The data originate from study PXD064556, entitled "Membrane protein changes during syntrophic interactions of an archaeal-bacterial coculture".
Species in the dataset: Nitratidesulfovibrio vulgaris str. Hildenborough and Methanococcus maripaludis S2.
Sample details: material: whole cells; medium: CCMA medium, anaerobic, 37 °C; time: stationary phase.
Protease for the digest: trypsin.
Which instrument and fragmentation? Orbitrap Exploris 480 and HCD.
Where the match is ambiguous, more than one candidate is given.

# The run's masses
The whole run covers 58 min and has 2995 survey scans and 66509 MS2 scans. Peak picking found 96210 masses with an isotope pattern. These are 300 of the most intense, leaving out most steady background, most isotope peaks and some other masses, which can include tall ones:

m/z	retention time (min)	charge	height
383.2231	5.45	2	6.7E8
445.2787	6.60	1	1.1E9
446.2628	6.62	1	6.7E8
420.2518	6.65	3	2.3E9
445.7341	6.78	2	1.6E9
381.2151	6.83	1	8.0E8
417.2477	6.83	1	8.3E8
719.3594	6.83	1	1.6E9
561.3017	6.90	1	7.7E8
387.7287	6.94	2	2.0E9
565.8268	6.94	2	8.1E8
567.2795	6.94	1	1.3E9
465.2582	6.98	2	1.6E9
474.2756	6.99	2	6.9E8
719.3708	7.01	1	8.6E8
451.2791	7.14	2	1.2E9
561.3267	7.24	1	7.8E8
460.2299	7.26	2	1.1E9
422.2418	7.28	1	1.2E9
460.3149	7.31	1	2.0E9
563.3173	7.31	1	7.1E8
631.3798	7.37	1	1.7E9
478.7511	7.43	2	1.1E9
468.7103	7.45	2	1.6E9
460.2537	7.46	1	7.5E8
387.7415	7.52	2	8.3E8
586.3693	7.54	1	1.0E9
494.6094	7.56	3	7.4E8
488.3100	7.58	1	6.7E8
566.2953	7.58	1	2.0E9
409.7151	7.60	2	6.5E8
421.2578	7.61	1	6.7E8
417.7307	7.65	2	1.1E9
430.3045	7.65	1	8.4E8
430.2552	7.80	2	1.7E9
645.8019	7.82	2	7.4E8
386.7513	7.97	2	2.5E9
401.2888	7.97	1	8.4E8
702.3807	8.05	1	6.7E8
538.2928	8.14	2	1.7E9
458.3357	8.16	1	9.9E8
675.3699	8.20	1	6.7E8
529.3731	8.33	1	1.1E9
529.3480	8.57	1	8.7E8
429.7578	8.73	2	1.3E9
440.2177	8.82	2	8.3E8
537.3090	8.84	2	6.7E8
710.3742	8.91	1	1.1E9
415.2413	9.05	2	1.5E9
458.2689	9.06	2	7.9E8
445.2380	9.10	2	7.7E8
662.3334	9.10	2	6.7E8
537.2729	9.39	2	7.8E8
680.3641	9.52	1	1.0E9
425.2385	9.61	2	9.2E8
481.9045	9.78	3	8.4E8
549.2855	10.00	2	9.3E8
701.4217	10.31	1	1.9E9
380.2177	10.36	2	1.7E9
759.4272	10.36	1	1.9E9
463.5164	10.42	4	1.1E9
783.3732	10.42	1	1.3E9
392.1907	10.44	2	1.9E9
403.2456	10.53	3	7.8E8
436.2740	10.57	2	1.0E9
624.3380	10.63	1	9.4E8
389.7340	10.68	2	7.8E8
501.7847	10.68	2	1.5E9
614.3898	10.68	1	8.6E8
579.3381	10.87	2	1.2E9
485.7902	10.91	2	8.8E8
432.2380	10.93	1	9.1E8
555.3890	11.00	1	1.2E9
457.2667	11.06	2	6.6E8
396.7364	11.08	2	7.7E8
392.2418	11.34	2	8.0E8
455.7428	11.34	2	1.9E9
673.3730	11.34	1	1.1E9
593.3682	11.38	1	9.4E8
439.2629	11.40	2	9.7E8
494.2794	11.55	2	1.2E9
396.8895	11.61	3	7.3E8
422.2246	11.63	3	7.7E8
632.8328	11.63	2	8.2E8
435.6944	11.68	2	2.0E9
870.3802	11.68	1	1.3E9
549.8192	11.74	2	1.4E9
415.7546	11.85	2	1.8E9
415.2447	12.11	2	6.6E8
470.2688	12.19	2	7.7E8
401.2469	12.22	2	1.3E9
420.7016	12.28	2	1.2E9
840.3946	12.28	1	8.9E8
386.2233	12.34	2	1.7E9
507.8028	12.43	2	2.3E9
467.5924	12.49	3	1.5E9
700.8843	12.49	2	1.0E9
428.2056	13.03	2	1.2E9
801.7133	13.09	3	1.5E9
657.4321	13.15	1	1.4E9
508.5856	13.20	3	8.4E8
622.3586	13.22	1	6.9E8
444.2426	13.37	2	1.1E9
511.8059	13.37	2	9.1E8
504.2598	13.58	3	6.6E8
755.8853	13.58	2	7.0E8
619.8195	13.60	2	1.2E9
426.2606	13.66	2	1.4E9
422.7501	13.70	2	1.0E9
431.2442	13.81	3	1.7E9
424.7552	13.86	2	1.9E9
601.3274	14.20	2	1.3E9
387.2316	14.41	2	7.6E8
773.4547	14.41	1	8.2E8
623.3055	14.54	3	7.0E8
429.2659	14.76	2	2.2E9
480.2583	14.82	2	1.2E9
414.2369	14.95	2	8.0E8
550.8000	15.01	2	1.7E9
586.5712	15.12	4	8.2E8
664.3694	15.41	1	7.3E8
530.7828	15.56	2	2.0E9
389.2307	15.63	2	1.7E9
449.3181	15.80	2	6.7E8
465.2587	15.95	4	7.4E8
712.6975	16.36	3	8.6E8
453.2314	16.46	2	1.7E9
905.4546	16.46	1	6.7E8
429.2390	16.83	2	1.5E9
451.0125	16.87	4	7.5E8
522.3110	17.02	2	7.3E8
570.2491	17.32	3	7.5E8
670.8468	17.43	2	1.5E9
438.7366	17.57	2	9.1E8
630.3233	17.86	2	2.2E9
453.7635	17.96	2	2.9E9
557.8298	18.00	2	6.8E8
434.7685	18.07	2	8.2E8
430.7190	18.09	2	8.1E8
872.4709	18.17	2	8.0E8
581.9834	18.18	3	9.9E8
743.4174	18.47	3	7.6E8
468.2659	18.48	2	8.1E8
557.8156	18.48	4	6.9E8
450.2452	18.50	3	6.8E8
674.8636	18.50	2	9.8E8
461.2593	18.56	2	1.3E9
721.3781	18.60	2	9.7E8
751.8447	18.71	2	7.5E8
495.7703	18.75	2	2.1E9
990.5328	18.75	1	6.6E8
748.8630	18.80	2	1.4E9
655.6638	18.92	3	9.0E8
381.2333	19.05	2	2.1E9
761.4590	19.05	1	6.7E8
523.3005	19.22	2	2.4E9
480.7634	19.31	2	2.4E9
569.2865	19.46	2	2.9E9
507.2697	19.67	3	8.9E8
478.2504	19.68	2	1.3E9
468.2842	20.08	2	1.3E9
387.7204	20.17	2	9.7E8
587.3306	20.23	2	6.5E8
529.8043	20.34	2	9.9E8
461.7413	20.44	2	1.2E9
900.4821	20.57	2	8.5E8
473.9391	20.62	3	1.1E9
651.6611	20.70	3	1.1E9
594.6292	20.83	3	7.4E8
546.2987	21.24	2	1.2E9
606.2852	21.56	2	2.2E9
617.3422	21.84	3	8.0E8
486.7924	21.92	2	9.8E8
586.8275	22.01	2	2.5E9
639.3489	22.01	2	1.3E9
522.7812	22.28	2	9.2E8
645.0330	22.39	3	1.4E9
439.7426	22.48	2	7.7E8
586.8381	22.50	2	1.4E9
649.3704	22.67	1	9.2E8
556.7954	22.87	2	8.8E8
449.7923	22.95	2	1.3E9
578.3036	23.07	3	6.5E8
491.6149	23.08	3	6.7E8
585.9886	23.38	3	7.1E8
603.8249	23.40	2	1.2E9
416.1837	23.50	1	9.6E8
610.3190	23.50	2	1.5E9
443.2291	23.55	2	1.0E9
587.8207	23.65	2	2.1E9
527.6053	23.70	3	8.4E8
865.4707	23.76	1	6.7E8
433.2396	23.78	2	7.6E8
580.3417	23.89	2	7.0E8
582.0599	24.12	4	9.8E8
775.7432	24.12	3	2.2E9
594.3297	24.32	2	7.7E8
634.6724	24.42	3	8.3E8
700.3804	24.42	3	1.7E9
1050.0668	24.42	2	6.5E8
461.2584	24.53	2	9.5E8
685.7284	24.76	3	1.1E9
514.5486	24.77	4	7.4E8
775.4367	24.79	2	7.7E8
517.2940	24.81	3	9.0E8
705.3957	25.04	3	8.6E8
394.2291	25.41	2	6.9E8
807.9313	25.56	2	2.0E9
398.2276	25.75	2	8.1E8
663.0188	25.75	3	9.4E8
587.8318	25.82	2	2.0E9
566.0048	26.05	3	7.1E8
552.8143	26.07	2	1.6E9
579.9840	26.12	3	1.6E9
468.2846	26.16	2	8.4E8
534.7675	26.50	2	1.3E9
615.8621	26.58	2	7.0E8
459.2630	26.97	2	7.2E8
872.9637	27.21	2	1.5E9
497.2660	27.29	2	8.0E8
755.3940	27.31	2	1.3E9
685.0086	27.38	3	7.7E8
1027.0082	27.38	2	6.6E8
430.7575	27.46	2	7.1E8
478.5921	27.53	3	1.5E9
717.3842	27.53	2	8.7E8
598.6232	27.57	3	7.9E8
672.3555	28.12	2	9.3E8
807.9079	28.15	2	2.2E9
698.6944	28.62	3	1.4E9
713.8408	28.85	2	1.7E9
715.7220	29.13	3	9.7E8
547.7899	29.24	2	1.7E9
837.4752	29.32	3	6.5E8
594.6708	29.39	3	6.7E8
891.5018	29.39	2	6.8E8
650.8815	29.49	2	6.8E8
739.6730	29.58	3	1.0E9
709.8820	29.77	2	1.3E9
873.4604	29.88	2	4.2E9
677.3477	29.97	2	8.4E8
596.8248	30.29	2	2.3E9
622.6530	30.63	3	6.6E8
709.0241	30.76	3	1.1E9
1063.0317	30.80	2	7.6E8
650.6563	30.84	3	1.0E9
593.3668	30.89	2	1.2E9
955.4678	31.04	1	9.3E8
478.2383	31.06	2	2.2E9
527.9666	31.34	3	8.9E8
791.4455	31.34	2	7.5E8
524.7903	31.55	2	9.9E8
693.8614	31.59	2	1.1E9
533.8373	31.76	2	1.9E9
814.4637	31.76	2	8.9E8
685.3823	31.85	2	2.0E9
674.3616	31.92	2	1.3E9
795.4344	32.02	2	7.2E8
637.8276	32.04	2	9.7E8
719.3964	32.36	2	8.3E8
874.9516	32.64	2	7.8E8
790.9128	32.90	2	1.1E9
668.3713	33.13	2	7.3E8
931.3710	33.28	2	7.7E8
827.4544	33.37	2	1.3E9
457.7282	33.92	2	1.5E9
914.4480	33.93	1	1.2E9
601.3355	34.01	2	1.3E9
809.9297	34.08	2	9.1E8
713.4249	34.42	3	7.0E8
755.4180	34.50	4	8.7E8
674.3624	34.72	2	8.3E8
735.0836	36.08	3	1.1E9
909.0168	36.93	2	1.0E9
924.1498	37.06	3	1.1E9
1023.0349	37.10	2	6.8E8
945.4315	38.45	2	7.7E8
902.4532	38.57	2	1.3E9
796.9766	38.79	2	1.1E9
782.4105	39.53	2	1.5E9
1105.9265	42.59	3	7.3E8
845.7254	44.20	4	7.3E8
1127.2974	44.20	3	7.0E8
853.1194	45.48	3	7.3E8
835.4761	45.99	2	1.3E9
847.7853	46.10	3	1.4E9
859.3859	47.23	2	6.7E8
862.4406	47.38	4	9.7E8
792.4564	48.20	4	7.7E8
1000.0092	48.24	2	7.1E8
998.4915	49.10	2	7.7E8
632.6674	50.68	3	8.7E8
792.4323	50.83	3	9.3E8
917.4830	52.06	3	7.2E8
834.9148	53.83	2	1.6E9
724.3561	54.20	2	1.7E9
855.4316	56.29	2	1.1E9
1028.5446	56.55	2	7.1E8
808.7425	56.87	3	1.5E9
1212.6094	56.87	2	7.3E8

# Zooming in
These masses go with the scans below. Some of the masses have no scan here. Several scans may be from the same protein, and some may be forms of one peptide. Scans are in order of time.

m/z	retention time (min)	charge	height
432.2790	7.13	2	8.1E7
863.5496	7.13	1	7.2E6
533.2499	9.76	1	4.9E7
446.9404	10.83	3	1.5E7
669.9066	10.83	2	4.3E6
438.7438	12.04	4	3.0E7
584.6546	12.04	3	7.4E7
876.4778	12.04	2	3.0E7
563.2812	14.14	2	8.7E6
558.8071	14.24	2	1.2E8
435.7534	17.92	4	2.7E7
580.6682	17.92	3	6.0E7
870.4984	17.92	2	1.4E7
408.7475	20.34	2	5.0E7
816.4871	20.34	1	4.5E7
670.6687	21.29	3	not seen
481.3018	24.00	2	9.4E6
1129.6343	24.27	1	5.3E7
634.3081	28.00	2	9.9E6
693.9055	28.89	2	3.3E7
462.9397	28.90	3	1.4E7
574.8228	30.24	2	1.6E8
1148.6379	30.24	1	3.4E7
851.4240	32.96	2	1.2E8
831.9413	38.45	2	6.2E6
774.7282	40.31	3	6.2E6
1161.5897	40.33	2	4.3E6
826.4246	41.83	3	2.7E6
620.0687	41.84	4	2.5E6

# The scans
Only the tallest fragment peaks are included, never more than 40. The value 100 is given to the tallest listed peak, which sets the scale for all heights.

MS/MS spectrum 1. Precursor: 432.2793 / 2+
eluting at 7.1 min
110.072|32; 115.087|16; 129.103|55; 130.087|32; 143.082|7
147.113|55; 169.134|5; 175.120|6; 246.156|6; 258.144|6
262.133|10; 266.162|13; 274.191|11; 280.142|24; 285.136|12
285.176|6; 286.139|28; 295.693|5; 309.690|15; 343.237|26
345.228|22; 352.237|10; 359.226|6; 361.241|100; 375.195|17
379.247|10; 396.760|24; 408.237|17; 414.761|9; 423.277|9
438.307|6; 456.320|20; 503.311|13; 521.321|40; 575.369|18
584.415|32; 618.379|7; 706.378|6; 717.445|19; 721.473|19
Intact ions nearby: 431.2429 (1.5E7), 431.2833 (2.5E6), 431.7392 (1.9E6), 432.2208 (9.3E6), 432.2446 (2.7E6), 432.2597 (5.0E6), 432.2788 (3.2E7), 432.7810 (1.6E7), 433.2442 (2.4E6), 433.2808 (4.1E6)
Peptide candidates:
1. AAHKLPVK [99%]
Protein: Large ribosomal subunit protein uL16 (rplP, Q72CH3, Nitratidesulfovibrio vulgaris)
Interpreted peaks: 110.072 immonium H; 115.087 a2; 129.103 y1-H2O; 130.087 y1-NH3; 143.082 b2; 147.113 y1; 262.133 b3-H2O; 266.162 internal-HK; 280.142 b3; 309.690 b6^2; 343.237 y3; 359.226 b7^2; 361.241 y6^2; 379.247 internal-HKL; 396.760 y7^2; 408.237 b4; 423.277 parent-H2O^2; 438.307 y4-H2O; 456.320 y4; 503.311 b5-H2O; 521.321 b5; 584.415 y5; 618.379 b6; 717.445 b7; 721.473 y6

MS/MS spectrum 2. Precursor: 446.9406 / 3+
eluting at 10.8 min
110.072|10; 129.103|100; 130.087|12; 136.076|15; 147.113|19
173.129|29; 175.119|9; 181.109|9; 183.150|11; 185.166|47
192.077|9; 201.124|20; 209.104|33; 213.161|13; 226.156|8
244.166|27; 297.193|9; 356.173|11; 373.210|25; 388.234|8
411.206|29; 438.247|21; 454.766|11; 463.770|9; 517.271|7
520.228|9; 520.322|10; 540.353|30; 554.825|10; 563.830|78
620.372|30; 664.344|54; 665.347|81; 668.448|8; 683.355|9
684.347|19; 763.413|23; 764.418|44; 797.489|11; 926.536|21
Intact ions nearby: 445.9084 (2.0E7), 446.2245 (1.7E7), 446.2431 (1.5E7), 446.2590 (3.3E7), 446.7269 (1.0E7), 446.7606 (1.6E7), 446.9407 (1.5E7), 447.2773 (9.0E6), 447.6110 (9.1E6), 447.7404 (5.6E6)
Peptide candidates:
1. VLSIEEKPAKPK [99%]
Protein: Glucose-1-phosphate thymidylyltransferase (rfbA, Q72DK4, Nitratidesulfovibrio vulgaris)
Interpreted peaks: 129.103 y1-H2O; 130.087 y1-NH3; 147.113 y1; 185.166 a2; 213.161 b2; 226.156 y2-H2O; 244.166 y2; 297.193 internal-KPA; 454.766 y8-H2O^2; 463.770 y8^2; 540.353 y5; 554.825 y10-H2O^2; 563.830 y10^2; 620.372 y11^2; 668.448 y6; 797.489 y7; 926.536 y8

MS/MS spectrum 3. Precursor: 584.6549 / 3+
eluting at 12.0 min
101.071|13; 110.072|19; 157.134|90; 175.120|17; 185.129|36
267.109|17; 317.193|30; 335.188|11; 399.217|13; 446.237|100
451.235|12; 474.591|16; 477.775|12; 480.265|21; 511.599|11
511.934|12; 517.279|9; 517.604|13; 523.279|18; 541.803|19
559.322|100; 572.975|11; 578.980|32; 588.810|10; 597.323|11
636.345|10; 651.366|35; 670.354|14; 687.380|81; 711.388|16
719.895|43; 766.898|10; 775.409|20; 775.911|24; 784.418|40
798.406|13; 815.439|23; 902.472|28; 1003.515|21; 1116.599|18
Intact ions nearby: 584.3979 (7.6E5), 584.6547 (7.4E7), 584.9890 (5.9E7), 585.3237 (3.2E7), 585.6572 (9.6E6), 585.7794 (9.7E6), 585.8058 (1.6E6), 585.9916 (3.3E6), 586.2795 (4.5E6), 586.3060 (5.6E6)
Peptide candidates:
1. AIEHGKLTSQQIEAAR [99%]
Protein: Large ribosomal subunit protein uL16 (rplP, Q72CH3, Nitratidesulfovibrio vulgaris)
Interpreted peaks: 101.071 immonium Q; 110.072 immonium H; 157.134 a2; 175.120 y1; 185.129 b2; 267.109 internal-EH; 317.193 y3; 335.188 y6-H2O^2; 399.217 y7-H2O^2; 446.237 y4; 451.235 b4; 480.265 y13^3; 523.279 y14^3; 559.322 y5; 578.980 parent-NH3^3; 588.810 b11-NH3^2; 597.323 b11^2; 636.345 b6; 651.366 y12^2; 670.354 y6-NH3; 687.380 y6; 711.388 y13-NH3^2; 719.895 y13^2; 775.409 y14-H2O^2; 775.911 y14-NH3^2; 784.418 y14^2; 798.406 y7-NH3; 815.439 y7; 902.472 y8; 1003.515 y9; 1116.599 y10

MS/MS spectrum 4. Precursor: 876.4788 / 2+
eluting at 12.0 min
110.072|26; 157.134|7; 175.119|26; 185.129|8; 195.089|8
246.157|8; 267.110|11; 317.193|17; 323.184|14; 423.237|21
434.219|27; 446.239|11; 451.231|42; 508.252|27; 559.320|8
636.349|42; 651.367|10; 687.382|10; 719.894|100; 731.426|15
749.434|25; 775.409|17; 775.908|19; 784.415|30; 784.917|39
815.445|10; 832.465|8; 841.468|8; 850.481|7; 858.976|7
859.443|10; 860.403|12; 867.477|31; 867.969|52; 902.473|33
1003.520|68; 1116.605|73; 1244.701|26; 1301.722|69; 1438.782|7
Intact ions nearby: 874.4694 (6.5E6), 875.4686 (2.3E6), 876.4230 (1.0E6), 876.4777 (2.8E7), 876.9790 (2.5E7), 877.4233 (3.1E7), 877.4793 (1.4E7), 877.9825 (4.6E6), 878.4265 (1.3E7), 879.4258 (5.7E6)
The same neutral mass as scan 3, at another charge and at about the same time. Shared peaks include scan 3's y6, y7, y8, y9, y10, y12^2, y13^2 and y14^2.
Peptide candidates:
1. AIEHGKLTSQQIEAAR [99%]
Protein: Large ribosomal subunit protein uL16 (rplP, Q72CH3, Nitratidesulfovibrio vulgaris)
Interpreted peaks: 110.072 immonium H; 157.134 a2; 175.119 y1; 185.129 b2; 195.089 internal-HG; 246.157 y2; 267.110 internal-EH; 317.193 y3; 323.184 internal-HGK; 423.237 a4; 446.239 y4; 451.231 b4; 508.252 b5; 559.320 y5; 636.349 b6; 651.367 y12^2; 687.382 y6; 719.894 y13^2; 731.426 b7-H2O; 749.434 b7; 775.409 y14-H2O^2; 775.908 y14-NH3^2; 784.415 y14^2; 784.917 y14^2+i; 815.445 y7; 832.465 b8-H2O; 850.481 b8; 867.477 parent-H2O^2; 867.969 parent-NH3^2; 902.473 y8; 1003.520 y9; 1116.605 y10; 1244.701 y11; 1301.722 y12; 1438.782 y13

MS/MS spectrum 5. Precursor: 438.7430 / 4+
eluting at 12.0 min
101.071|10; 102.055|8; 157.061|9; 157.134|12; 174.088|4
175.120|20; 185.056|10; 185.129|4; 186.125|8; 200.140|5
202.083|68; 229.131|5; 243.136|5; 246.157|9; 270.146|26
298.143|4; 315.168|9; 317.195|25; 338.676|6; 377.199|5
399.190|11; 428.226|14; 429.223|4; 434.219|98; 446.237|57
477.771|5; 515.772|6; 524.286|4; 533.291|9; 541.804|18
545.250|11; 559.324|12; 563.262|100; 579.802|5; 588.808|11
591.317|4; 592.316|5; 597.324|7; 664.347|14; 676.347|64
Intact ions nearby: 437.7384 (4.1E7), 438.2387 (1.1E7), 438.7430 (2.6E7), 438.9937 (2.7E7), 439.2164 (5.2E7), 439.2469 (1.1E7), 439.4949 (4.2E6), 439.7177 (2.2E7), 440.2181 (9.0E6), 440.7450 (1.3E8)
The same neutral mass as scan 3, in a different charge state and at about the same time. Shared peaks include that scan's b2, b11^2, y1, y3, y4 and y5.
Peptide candidates:
1. AIEHGKLTSQQIEAAR [90%]
Protein: Large ribosomal subunit protein uL16 (rplP, Q72CH3, Nitratidesulfovibrio vulgaris)
Interpreted peaks: 101.071 immonium Q; 102.055 immonium E; 157.134 a2; 175.120 y1; 185.129 b2; 229.131 y2-NH3; 246.157 y2; 317.195 y3; 428.226 y4-H2O; 446.237 y4; 524.286 b10-H2O^2; 533.291 b10^2; 559.324 y5; 588.808 b11-NH3^2; 597.324 b11^2

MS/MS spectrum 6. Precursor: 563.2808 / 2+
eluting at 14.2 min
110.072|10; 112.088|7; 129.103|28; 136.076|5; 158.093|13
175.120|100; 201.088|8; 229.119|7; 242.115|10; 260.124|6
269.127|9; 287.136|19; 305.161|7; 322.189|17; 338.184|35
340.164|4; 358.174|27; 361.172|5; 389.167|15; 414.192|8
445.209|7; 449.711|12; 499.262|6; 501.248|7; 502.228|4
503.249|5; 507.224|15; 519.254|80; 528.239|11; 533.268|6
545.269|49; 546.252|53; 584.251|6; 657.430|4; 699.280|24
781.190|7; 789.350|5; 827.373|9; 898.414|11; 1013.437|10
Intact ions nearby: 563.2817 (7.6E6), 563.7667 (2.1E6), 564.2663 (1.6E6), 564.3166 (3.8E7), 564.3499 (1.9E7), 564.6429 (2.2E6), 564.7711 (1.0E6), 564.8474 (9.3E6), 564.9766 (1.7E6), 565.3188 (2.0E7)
Peptide candidates: unknown

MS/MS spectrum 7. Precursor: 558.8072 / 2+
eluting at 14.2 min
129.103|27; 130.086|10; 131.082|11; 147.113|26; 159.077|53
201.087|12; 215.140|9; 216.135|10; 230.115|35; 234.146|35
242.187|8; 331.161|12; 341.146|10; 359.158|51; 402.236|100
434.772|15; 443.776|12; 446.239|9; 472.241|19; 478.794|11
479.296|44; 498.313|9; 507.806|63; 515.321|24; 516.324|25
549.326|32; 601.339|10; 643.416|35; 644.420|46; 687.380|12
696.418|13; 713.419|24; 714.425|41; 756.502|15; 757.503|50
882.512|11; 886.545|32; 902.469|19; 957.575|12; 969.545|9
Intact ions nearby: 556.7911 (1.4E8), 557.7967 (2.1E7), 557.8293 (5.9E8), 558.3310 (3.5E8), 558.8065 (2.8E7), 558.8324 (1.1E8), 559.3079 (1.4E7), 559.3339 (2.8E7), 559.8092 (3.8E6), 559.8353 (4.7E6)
Relative to scan 3, the neutral mass is about 635.34 Da lighter. The peaks in common include that scan's y4, y6 and y8.
Peptide candidates:
1. LTSQQIEAAR [90%]
Protein: Large ribosomal subunit protein uL16 (rplP, Q72CH3, Nitratidesulfovibrio vulgaris)
Interpreted peaks: 215.140 b2; 446.239 y4; 687.380 y6; 902.469 y8
Apparently also in the isolation window: TGAEIKIPASK (2+, m/z 557.83): 147.113 y1; 159.077 b2; 230.115 b3; 234.146 y2; 359.158 b4; 402.236 y4; 472.241 b5; 515.321 y5; 643.416 y6; 713.419 b7; 756.502 y7

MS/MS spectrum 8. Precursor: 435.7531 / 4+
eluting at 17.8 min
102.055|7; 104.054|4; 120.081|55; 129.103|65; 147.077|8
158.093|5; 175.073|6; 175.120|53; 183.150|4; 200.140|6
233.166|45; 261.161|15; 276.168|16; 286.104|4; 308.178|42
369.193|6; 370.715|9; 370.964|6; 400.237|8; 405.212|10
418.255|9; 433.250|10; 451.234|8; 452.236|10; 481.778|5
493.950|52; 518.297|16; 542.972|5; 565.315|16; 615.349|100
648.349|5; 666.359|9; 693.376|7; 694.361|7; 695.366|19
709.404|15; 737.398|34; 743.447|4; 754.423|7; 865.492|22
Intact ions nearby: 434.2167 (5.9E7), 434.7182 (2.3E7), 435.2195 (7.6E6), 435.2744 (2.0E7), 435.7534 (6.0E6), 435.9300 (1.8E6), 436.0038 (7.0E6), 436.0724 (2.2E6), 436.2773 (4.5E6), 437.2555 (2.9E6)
Peptide candidates:
1. IFPDRPVTAKPLETR [99%]
Protein: Large ribosomal subunit protein uL16 (rplP, Q72CH3, Nitratidesulfovibrio vulgaris)
Interpreted peaks: 102.055 immonium E; 120.081 immonium F; 158.093 y1-NH3; 175.120 y1; 200.140 internal-AK; 233.166 a2; 261.161 b2; 276.168 y2; 308.178 y5^2; 369.193 internal-PDR; 370.715 y13^4; 370.964 y13^4+i; 405.212 y3; 493.950 y13^3; 518.297 y4; 542.972 y14^3; 565.315 internal-PDRPV; 615.349 y5; 666.359 internal-PDRPVT; 743.447 y6

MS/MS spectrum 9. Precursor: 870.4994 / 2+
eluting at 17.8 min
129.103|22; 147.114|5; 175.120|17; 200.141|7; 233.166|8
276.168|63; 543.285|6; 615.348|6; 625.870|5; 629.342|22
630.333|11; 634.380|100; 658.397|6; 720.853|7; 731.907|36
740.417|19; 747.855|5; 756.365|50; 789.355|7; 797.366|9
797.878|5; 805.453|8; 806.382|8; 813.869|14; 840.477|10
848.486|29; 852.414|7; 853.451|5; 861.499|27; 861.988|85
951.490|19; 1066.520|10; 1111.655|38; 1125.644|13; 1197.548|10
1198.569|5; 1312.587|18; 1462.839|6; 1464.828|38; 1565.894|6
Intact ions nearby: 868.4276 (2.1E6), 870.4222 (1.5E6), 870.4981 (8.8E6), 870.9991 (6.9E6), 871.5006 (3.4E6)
Same neutral mass as scan 8, at another charge and at about the same time. The peaks in common include scan 8's y1, y2 and y5.
Peptide candidates:
1. IFPDRPVTAKPLETR [90%]
Protein: Large ribosomal subunit protein uL16 (rplP, Q72CH3, Nitratidesulfovibrio vulgaris)
Interpreted peaks: 175.120 y1; 200.141 internal-AK; 233.166 a2; 276.168 y2; 615.348 y5; 625.870 y11-NH3^2; 629.342 b5; 634.380 y11^2; 731.907 y13-NH3^2; 740.417 y13^2; 861.499 parent-H2O^2; 861.988 parent-NH3^2; 1111.655 y10; 1125.644 b10; 1464.828 b13

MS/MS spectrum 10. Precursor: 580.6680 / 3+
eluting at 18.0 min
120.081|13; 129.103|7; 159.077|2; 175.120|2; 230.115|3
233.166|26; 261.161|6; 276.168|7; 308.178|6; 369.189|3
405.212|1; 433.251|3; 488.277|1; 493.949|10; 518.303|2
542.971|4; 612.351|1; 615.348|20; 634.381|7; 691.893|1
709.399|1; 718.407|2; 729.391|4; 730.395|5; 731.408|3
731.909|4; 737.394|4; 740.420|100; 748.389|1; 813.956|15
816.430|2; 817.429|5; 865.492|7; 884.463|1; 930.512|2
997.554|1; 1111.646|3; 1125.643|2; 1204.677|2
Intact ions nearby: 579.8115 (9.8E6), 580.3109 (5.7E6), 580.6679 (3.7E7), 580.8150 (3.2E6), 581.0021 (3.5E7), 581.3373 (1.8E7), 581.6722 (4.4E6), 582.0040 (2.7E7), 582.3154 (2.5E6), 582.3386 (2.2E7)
The same neutral mass as scan 8, in a different charge state and at about the same time. Recurring here: scan 8's b2, y1, y2, y3, y5, y5^2, y13^3 and y14^3.
Peptide candidates:
1. IFPDRPVTAKPLETR [99%]
Protein: Large ribosomal subunit protein uL16 (rplP, Q72CH3, Nitratidesulfovibrio vulgaris)
Interpreted peaks: 120.081 immonium F; 175.120 y1; 233.166 a2; 261.161 b2; 276.168 y2; 308.178 y5^2; 369.189 internal-PDR; 405.212 y3; 493.949 y13^3; 542.971 y14^3; 615.348 y5; 634.381 y11^2; 691.893 y12^2; 731.408 y13-H2O^2; 731.909 y13-NH3^2; 740.420 y13^2; 813.956 y14^2; 997.554 b9; 1111.646 y10; 1125.643 b10

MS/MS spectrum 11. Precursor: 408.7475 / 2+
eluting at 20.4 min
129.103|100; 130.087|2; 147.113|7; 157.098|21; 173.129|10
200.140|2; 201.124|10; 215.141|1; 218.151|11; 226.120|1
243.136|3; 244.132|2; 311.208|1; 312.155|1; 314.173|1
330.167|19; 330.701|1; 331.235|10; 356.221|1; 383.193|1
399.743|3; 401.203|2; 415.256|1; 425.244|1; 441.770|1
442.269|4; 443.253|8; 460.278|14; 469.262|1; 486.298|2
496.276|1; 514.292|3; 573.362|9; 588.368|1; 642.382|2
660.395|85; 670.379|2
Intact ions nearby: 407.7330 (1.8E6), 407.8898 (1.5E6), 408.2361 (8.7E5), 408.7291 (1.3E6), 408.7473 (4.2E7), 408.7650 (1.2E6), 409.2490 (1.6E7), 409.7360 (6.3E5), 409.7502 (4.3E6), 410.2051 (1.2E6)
Peptide candidates:
1. GVSLELAK [99%]
Protein: Large ribosomal subunit protein uL16 (rplP, Q72CH3, Nitratidesulfovibrio vulgaris)
Interpreted peaks: 129.103 a2; 130.087 y1-NH3; 147.113 y1; 157.098 b2; 200.140 y2-H2O; 201.124 y2-NH3; 215.141 internal-LE-CO; 218.151 y2; 226.120 b3-H2O; 243.136 internal-LE; 244.132 b3; 312.155 internal-SLE-H2O; 314.173 internal-ELA; 330.167 internal-SLE; 330.701 y6^2; 331.235 y3; 356.221 internal-LEL; 399.743 parent-H2O^2; 442.269 y4-H2O; 443.253 y4-NH3; 460.278 y4; 573.362 y5; 642.382 y6-H2O; 660.395 y6; 670.379 b7

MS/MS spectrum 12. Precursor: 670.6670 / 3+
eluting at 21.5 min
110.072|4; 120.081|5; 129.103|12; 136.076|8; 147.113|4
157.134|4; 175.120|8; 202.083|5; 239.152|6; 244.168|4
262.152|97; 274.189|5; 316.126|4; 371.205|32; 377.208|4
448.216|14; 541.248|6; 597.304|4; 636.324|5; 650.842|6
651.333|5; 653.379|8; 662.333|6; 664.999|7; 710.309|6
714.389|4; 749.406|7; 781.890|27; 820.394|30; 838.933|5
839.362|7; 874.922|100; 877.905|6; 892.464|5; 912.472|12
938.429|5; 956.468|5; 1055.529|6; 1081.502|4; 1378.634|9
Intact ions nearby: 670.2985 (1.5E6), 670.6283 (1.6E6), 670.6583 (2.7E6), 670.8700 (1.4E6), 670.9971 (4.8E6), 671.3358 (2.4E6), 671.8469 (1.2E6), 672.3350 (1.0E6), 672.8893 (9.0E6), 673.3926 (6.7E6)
Peptide candidates:
1. VRDPERYGVVEFDADSR [99%]
Protein: Glucose-1-phosphate thymidylyltransferase (rfbA, Q72DK4, Nitratidesulfovibrio vulgaris)
Interpreted peaks: 120.081 immonium F; 136.076 immonium Y; 175.120 y1; 239.152 b2-NH3; 262.152 y2; 371.205 b3; 377.208 b6^2; 448.216 y4; 597.304 b5; 650.842 b11^2; 664.999 parent-NH3^3; 710.309 y6; 781.890 b13^2; 820.394 y14^2; 839.362 y7; 874.922 b15^2; 877.905 y15^2; 938.429 y8; 956.468 b8-NH3; 1055.529 b9-NH3

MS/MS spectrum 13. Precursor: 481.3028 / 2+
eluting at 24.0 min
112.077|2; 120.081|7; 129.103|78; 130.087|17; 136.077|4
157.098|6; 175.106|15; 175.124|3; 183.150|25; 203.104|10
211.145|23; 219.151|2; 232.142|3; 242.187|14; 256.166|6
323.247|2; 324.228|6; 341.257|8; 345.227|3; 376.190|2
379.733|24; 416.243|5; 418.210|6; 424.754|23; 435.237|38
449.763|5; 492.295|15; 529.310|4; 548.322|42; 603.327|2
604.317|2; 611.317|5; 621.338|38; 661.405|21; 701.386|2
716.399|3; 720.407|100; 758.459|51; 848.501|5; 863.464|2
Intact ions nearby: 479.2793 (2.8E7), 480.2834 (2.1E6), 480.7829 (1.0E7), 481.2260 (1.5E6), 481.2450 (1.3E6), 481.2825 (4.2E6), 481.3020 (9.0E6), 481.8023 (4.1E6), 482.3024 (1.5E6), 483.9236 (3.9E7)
Peptide candidates:
1. LKVEFLGR [90%]
Protein: Glucose-1-phosphate thymidylyltransferase (rfbA, Q72DK4, Nitratidesulfovibrio vulgaris)
Interpreted peaks: 120.081 immonium F; 232.142 y2; 242.187 b2; 323.247 b3-H2O; 324.228 b3-NH3; 341.257 b3; 345.227 y3; 376.190 internal-VEF; 416.243 y7-NH3^2; 424.754 y7^2; 492.295 y4; 603.327 y5-H2O; 604.317 y5-NH3; 621.338 y5; 720.407 y6; 848.501 y7
Apparently also in the isolation window: TTPLLPYR (2+, m/z 480.78): 203.104 b2; 435.237 y3; 548.322 y4; 661.405 y5; 758.459 y6

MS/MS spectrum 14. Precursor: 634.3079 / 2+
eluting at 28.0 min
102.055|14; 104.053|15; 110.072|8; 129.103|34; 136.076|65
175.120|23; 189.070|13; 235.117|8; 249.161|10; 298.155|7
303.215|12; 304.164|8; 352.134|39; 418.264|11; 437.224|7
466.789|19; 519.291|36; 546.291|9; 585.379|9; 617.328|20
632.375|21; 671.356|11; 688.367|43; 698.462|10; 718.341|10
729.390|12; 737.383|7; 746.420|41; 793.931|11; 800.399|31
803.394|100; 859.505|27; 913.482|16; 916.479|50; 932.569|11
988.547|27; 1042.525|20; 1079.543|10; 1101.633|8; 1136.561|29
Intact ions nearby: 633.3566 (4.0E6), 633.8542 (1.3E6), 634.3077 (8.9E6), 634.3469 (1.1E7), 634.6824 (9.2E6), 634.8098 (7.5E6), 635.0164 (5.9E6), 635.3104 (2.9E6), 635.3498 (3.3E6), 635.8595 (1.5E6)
Peptide candidates:
1. MGYIDAAELER [99%]
Protein: Glucose-1-phosphate thymidylyltransferase (rfbA, Q72DK4, Nitratidesulfovibrio vulgaris)
Interpreted peaks: 102.055 immonium E; 104.053 immonium M; 136.076 immonium Y; 175.120 y1; 189.070 b2; 304.164 y2; 352.134 b3; 546.291 y4; 617.328 y5; 688.367 y6; 803.394 y7; 916.479 y8; 1079.543 y9; 1136.561 y10
Apparently also in the isolation window: KWLGADEIELNISEKR (3+, m/z 634.35): 303.215 y2; 519.291 y4; 632.375 y5; 671.356 b6; 746.420 y6; 800.399 b7; 859.505 y7; 913.482 b8; 988.547 y8; 1042.525 b9; 1101.633 y9

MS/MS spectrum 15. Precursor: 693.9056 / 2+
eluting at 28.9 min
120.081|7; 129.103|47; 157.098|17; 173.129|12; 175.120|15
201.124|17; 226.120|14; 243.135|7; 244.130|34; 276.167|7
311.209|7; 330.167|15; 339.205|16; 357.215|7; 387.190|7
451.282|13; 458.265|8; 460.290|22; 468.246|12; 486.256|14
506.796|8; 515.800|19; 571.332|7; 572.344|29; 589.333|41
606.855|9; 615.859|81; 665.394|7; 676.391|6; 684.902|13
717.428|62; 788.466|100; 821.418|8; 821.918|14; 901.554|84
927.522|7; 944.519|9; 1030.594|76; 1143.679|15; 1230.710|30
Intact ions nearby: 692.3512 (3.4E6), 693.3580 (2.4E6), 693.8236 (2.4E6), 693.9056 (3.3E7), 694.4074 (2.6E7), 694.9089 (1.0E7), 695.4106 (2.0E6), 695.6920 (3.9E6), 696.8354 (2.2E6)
Compared with scan 11, the neutral mass is about 570.32 Da heavier. Recurring here: scan 11's b2 and b3. Shifted by that mass: scan 11's y1 to 717.428 (y6 here), y2 to 788.466 (y7 here), y3 to 901.554 (y8 here), y4 to 1030.594 (y9 here), y5 to 1143.679 (y10 here).
Peptide candidates:
1. GVSLELAKEALTR [99%]
Protein: Large ribosomal subunit protein uL16 (rplP, Q72CH3, Nitratidesulfovibrio vulgaris)
Interpreted peaks: 129.103 a2; 157.098 b2; 173.129 internal-SL-CO; 175.120 y1; 201.124 internal-SL; 226.120 b3-H2O; 243.135 internal-LE; 244.130 b3; 276.167 y2; 330.167 internal-SLE; 339.205 b4-H2O; 357.215 b4; 451.282 y8^2; 458.265 a5; 460.290 y4; 468.246 b5-H2O; 486.256 b5; 506.796 y9-H2O^2; 515.800 y9^2; 572.344 y10^2; 589.333 y5; 615.859 y11^2; 665.394 y12^2; 684.902 parent-H2O^2; 717.428 y6; 788.466 y7; 901.554 y8; 927.522 b9; 1030.594 y9; 1143.679 y10; 1230.710 y11

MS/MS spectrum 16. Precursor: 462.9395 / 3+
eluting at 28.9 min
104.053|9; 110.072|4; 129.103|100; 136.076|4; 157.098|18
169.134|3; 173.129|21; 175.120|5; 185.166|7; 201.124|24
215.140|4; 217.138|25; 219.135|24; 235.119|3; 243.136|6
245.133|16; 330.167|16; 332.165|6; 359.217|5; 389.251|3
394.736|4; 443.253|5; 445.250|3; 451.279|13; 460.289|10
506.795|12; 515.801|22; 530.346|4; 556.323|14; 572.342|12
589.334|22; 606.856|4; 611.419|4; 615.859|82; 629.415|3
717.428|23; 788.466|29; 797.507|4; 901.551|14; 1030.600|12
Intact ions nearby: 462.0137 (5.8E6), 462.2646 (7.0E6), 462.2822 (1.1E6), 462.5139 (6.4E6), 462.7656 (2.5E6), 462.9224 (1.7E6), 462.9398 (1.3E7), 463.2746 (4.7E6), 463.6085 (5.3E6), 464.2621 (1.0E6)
The same neutral mass as scan 15, in a different charge state and at about the same time. Recurring here: that scan's y6, y7, y8, y8^2, y9, y9^2, y10^2 and y11^2.
Peptide candidates:
1. GVSLELAKEALTR [99%]
Protein: Large ribosomal subunit protein uL16 (rplP, Q72CH3, Nitratidesulfovibrio vulgaris)
Interpreted peaks: 129.103 a2; 157.098 b2; 173.129 internal-SL-CO; 175.120 y1; 201.124 internal-SL; 215.140 internal-LT; 243.136 internal-LE; 330.167 internal-SLE; 359.217 y6^2; 389.251 y3; 394.736 y7^2; 443.253 internal-SLEL; 451.279 y8^2; 460.289 y4; 506.795 y9-H2O^2; 515.801 y9^2; 556.323 b11^2; 572.342 y10^2; 589.334 y5; 615.859 y11^2; 717.428 y6; 788.466 y7; 901.551 y8; 1030.600 y9

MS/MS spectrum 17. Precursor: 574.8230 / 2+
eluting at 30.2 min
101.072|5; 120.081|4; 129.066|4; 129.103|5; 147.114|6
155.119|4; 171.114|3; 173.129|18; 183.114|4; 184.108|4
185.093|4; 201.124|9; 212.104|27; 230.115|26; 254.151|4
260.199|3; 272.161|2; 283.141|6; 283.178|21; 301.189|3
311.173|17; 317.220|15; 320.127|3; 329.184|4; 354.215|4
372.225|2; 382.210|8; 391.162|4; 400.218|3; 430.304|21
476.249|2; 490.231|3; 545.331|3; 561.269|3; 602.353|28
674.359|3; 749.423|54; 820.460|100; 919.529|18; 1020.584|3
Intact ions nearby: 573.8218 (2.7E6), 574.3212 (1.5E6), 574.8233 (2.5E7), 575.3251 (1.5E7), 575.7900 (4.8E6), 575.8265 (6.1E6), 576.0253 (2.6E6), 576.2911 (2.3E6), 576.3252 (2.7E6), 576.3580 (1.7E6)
Peptide candidates:
1. GATVAFGDIGLK [99%]
Protein: Large ribosomal subunit protein uL16 (rplP, Q72CH3, Nitratidesulfovibrio vulgaris)
Interpreted peaks: 101.072 a2; 120.081 immonium F; 129.066 b2; 129.103 y1-H2O; 147.114 y1; 171.114 internal-VA; 173.129 internal-TV-CO; 183.114 internal-TV-H2O; 201.124 internal-TV; 212.104 b3-H2O; 230.115 b3; 254.151 internal-ATV-H2O; 260.199 y2; 272.161 internal-ATV; 301.189 a4; 311.173 b4-H2O; 317.220 y3; 320.127 internal-FGD; 329.184 b4; 372.225 a5; 382.210 b5-H2O; 391.162 internal-AFGD; 400.218 b5; 430.304 y4; 545.331 y5; 602.353 y6; 749.423 y7; 820.460 y8; 919.529 y9; 1020.584 y10

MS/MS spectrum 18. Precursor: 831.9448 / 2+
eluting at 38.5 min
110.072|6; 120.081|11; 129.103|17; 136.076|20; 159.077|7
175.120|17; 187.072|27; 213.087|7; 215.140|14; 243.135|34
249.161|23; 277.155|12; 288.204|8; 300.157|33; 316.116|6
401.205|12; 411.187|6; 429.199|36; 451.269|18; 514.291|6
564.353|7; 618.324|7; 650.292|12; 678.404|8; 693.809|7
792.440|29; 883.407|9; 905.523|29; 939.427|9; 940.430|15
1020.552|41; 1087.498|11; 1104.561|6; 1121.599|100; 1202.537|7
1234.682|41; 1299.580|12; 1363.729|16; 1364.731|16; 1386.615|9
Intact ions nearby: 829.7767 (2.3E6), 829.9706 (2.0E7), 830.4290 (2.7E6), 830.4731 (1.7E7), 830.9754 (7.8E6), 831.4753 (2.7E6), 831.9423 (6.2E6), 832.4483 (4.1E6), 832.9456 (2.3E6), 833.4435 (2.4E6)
Peptide candidates:
1. GELEITDLNNLYLR [99%]
Protein: Glucose-1-phosphate thymidylyltransferase (rfbA, Q72DK4, Nitratidesulfovibrio vulgaris)
Interpreted peaks: 136.076 immonium Y; 159.077 a2; 175.120 y1; 187.072 b2; 215.140 internal-IT; 243.135 internal-EL; 249.161 internal-LY-CO; 277.155 internal-LY; 288.204 y2; 300.157 b3; 401.205 a4; 411.187 b4-H2O; 429.199 b4; 451.269 y3; 564.353 y4; 792.440 y6; 905.523 y7; 1020.552 y8; 1121.599 y9; 1234.682 y10; 1363.729 y11; 1364.731 y11+i

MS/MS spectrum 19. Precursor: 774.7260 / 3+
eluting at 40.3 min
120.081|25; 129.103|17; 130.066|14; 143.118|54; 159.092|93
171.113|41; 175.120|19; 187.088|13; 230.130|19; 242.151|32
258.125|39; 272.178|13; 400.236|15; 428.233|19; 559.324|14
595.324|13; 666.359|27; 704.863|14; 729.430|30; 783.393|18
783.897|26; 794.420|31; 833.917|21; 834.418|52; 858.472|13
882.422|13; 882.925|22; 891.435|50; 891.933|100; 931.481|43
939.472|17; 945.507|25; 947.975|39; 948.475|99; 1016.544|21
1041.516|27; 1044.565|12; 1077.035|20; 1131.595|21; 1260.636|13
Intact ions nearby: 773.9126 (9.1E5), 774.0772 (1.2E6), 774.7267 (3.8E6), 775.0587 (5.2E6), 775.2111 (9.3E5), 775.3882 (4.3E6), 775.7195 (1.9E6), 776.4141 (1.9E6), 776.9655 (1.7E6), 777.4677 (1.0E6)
Peptide candidates:
1. GIAWLDTGTFESLHQASSFVR [99%]
Protein: Glucose-1-phosphate thymidylyltransferase (rfbA, Q72DK4, Nitratidesulfovibrio vulgaris)
Interpreted peaks: 120.081 immonium F; 143.118 a2; 159.092 immonium W; 171.113 b2; 175.120 y1; 230.130 internal-AW-CO; 242.151 b3; 258.125 internal-AW; 400.236 a4; 428.233 b4; 595.324 y5; 666.359 y6; 783.393 y14^2; 783.897 y14^2+i; 794.420 y7; 833.917 y15^2; 882.422 y16-H2O^2; 882.925 y16-NH3^2; 891.435 y16^2; 891.933 y16^2+i; 931.481 y8; 947.975 y17^2; 1044.565 y9; 1131.595 y10; 1260.636 y11
Apparently also in the isolation window: FGMGDDRVATWAASEGIDVLGR (3+, m/z 775.05): 559.324 y5; 729.430 y7; 858.472 y8; 945.507 y9; 1016.544 y10

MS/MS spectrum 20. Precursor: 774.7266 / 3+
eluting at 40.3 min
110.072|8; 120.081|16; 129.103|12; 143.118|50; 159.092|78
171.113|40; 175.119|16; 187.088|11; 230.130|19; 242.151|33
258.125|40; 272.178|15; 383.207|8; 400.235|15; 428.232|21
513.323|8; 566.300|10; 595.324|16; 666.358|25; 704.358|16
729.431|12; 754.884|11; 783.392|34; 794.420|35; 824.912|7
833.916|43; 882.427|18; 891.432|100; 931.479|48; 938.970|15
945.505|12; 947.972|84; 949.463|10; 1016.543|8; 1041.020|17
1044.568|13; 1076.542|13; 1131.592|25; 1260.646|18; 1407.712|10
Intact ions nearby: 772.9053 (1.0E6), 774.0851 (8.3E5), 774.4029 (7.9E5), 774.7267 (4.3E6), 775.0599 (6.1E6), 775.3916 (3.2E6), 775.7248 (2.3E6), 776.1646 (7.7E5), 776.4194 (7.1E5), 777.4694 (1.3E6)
Same precursor as scan 19 and at about the same time. Recurring here: scan 19's y8, y9, y10, y11, y14^2, y15^2, y16^2 and y17^2.
Peptide candidates:
1. GIAWLDTGTFESLHQASSFVR [99%]
Protein: Glucose-1-phosphate thymidylyltransferase (rfbA, Q72DK4, Nitratidesulfovibrio vulgaris)
Interpreted peaks: 110.072 immonium H; 120.081 immonium F; 143.118 a2; 159.092 immonium W; 171.113 b2; 175.119 y1; 230.130 internal-AW-CO; 242.151 b3; 258.125 internal-AW; 400.235 a4; 428.232 b4; 566.300 y10^2; 595.324 y5; 666.358 y6; 704.358 y12^2; 754.884 y13^2; 783.392 y14^2; 794.420 y7; 824.912 y15-H2O^2; 833.916 y15^2; 882.427 y16-H2O^2; 891.432 y16^2; 931.479 y8; 938.970 y17-H2O^2; 947.972 y17^2; 1041.020 y18^2; 1044.568 y9; 1076.542 y19^2; 1131.592 y10; 1260.646 y11; 1407.712 y12

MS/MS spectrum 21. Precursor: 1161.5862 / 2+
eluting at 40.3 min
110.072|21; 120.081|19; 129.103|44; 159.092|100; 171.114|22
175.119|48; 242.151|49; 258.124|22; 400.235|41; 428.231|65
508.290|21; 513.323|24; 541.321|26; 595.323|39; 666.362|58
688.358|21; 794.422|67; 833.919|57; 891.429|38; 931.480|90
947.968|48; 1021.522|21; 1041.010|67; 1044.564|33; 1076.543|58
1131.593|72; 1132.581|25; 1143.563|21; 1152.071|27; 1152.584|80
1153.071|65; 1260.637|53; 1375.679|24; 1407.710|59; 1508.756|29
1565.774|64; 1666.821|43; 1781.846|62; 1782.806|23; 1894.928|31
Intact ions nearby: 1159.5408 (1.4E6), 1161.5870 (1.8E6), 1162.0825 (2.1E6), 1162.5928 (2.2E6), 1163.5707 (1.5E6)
Same neutral mass as scan 20, at another charge and at about the same time. Recurring here: that scan's y10, y11, y12, y15^2, y16^2, y17^2, y18^2 and y19^2.
Peptide candidates:
1. GIAWLDTGTFESLHQASSFVR [99%]
Protein: Glucose-1-phosphate thymidylyltransferase (rfbA, Q72DK4, Nitratidesulfovibrio vulgaris)
Interpreted peaks: 110.072 immonium H; 120.081 immonium F; 159.092 immonium W; 171.114 b2; 175.119 y1; 242.151 b3; 258.124 internal-AW; 400.235 a4; 428.231 b4; 508.290 y4; 513.323 a5; 541.321 b5; 595.323 y5; 666.362 y6; 794.422 y7; 833.919 y15^2; 891.429 y16^2; 931.480 y8; 947.968 y17^2; 1041.010 y18^2; 1044.564 y9; 1076.543 y19^2; 1131.593 y10; 1152.584 parent-H2O^2; 1153.071 parent-NH3^2; 1260.637 y11; 1407.710 y12; 1508.756 y13; 1565.774 y14; 1666.821 y15; 1781.846 y16; 1894.928 y17

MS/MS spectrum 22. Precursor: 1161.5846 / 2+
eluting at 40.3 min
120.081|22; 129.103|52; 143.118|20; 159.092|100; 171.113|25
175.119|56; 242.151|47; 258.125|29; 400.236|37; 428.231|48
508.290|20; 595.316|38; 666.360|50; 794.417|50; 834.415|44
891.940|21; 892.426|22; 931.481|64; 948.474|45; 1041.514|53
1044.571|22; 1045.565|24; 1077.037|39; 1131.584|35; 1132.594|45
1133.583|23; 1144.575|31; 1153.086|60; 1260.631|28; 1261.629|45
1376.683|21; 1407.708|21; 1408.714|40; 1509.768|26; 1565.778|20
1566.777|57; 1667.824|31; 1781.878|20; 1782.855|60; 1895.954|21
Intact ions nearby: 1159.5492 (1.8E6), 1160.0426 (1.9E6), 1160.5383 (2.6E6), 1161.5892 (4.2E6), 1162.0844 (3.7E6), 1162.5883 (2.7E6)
The same neutral mass as scan 19, at another charge and at about the same time. Shared peaks include that scan's b3, b4, y1, y6, y7, y8, y9 and y11.
Peptide candidates:
1. GIAWLDTGTFESLHQASSFVR [99%]
Protein: Glucose-1-phosphate thymidylyltransferase (rfbA, Q72DK4, Nitratidesulfovibrio vulgaris)
Interpreted peaks: 120.081 immonium F; 143.118 a2; 159.092 immonium W; 171.113 b2; 175.119 y1; 242.151 b3; 258.125 internal-AW; 400.236 a4; 428.231 b4; 508.290 y4; 666.360 y6; 794.417 y7; 931.481 y8; 1044.571 y9; 1260.631 y11; 1407.708 y12; 1565.778 y14

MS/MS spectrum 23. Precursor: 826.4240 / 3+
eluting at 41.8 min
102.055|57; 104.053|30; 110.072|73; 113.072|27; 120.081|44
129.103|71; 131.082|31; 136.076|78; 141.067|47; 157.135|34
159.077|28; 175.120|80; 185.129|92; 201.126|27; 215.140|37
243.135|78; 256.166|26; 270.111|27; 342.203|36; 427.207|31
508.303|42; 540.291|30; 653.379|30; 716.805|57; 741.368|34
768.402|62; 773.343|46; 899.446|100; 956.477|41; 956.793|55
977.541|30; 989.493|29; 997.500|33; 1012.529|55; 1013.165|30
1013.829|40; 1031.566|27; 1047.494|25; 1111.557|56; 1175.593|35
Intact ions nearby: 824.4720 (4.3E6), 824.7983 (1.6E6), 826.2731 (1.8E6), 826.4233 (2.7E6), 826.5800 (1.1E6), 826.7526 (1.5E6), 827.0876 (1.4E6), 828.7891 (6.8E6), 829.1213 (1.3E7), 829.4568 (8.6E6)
Peptide candidates:
1. LAAPMLKNDYGQYLMDILHDR [99%]
Protein: Glucose-1-phosphate thymidylyltransferase (rfbA, Q72DK4, Nitratidesulfovibrio vulgaris)
Interpreted peaks: 104.053 immonium M; 110.072 immonium H; 136.076 immonium Y; 157.135 a2; 175.120 y1; 185.129 b2; 256.166 b3; 342.203 internal-DIL; 427.207 y3; 540.291 y4; 653.379 y5; 741.368 y18^3; 768.402 y6; 899.446 y7; 997.500 y16^2; 1012.529 y8; 1175.593 y9

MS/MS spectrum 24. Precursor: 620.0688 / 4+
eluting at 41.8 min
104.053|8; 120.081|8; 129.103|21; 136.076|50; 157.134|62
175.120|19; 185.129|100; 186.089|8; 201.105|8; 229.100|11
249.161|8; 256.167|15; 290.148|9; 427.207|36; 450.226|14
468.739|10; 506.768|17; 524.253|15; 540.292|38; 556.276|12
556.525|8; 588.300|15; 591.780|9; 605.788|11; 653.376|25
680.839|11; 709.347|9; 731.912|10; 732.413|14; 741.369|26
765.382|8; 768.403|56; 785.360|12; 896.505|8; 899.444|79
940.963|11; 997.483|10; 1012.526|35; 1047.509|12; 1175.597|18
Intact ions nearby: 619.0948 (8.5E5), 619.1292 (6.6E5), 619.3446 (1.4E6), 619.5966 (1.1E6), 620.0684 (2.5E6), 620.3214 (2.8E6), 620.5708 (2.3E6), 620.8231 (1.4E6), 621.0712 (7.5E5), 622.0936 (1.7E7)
Same neutral mass as scan 23, in a different charge state and at about the same time. Recurring here: that scan's y3, y4, y5, y6, y7, y8, y9 and y18^3.
Peptide candidates:
1. LAAPMLKNDYGQYLMDILHDR [99%]
Protein: Glucose-1-phosphate thymidylyltransferase (rfbA, Q72DK4, Nitratidesulfovibrio vulgaris)
Interpreted peaks: 104.053 immonium M; 136.076 immonium Y; 157.134 a2; 175.120 y1; 185.129 b2; 186.089 internal-GQ; 201.105 internal-PM-CO; 229.100 internal-PM; 256.167 b3; 290.148 y2; 427.207 y3; 450.226 y7^2; 506.768 y8^2; 540.292 y4; 556.276 y18^4; 556.525 y18^4+i; 588.300 y9^2; 653.376 y5; 680.839 y11^2; 741.369 y18^3; 768.403 y6; 899.444 y7; 940.963 y15^2; 1012.526 y8; 1175.597 y9

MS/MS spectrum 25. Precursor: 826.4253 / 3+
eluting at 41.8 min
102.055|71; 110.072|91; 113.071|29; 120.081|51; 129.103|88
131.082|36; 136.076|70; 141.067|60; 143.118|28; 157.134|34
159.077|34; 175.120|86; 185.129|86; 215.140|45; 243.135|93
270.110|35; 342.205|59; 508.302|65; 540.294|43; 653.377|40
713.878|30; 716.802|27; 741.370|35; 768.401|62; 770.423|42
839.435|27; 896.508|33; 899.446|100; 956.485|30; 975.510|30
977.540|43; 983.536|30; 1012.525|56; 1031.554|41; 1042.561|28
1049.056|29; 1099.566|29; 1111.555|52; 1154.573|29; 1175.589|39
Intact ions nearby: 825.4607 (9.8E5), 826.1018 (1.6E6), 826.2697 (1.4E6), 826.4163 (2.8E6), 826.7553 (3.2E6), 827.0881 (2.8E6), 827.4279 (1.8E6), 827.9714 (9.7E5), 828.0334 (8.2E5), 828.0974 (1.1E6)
The same precursor as scan 23 and at about the same time. The peaks in common include that scan's y1, y4, y5, y6, y7, y8, y9 and y18^3.
Peptide candidates:
1. LAAPMLKNDYGQYLMDILHDR [90%]
Protein: Glucose-1-phosphate thymidylyltransferase (rfbA, Q72DK4, Nitratidesulfovibrio vulgaris)
Interpreted peaks: 110.072 immonium H; 136.076 immonium Y; 157.134 a2; 175.120 y1; 185.129 b2; 342.205 internal-DIL; 540.294 y4; 653.377 y5; 741.370 y18^3; 768.401 y6; 899.446 y7; 1012.525 y8; 1099.566 b10-H2O; 1111.555 y18^2; 1175.589 y9

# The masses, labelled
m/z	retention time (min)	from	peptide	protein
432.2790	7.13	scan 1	AAHKLPVK	rplP
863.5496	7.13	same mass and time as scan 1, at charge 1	AAHKLPVK	rplP
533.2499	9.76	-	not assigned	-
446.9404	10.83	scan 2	VLSIEEKPAKPK	rfbA
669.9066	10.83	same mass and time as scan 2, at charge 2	VLSIEEKPAKPK	rfbA
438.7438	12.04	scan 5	AIEHGKLTSQQIEAAR	rplP
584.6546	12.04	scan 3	AIEHGKLTSQQIEAAR	rplP
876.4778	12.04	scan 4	AIEHGKLTSQQIEAAR	rplP
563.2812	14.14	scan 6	not assigned	-
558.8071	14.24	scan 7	LTSQQIEAAR	rplP
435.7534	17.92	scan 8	IFPDRPVTAKPLETR	rplP
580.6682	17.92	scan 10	IFPDRPVTAKPLETR	rplP
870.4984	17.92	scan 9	IFPDRPVTAKPLETR	rplP
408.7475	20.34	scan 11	GVSLELAK	rplP
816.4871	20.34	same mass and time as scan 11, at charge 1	GVSLELAK	rplP
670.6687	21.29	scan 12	VRDPERYGVVEFDADSR	rfbA
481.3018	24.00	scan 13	LKVEFLGR	rfbA
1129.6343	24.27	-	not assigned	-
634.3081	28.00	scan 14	MGYIDAAELER	rfbA
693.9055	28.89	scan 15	GVSLELAKEALTR	rplP
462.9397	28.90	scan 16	GVSLELAKEALTR	rplP
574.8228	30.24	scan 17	GATVAFGDIGLK	rplP
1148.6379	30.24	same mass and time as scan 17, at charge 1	GATVAFGDIGLK	rplP
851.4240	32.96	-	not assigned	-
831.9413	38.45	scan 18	GELEITDLNNLYLR	rfbA
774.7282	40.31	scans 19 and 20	GIAWLDTGTFESLHQASSFVR	rfbA
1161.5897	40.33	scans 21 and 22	GIAWLDTGTFESLHQASSFVR	rfbA
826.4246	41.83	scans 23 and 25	LAAPMLKNDYGQYLMDILHDR	rfbA
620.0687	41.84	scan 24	LAAPMLKNDYGQYLMDILHDR	rfbA

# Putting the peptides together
- Scans 1, 3, 4, 5, 7, 8, 9, 10, 11, 15, 16 and 17: 7 peptides of Large ribosomal subunit protein uL16 (rplP, Q72CH3, Nitratidesulfovibrio vulgaris). These scans cover residues 24-51, 68-82 and 108-128 of its 137 residues.
- Scans 2, 12, 13, 14, 18, 19, 20, 21, 22, 23, 24 and 25: 7 peptides of Glucose-1-phosphate thymidylyltransferase (rfbA, Q72DK4, Nitratidesulfovibrio vulgaris). These scans cover residues 137-165, 193-206, 210-238 and 258-289 of its 302 residues.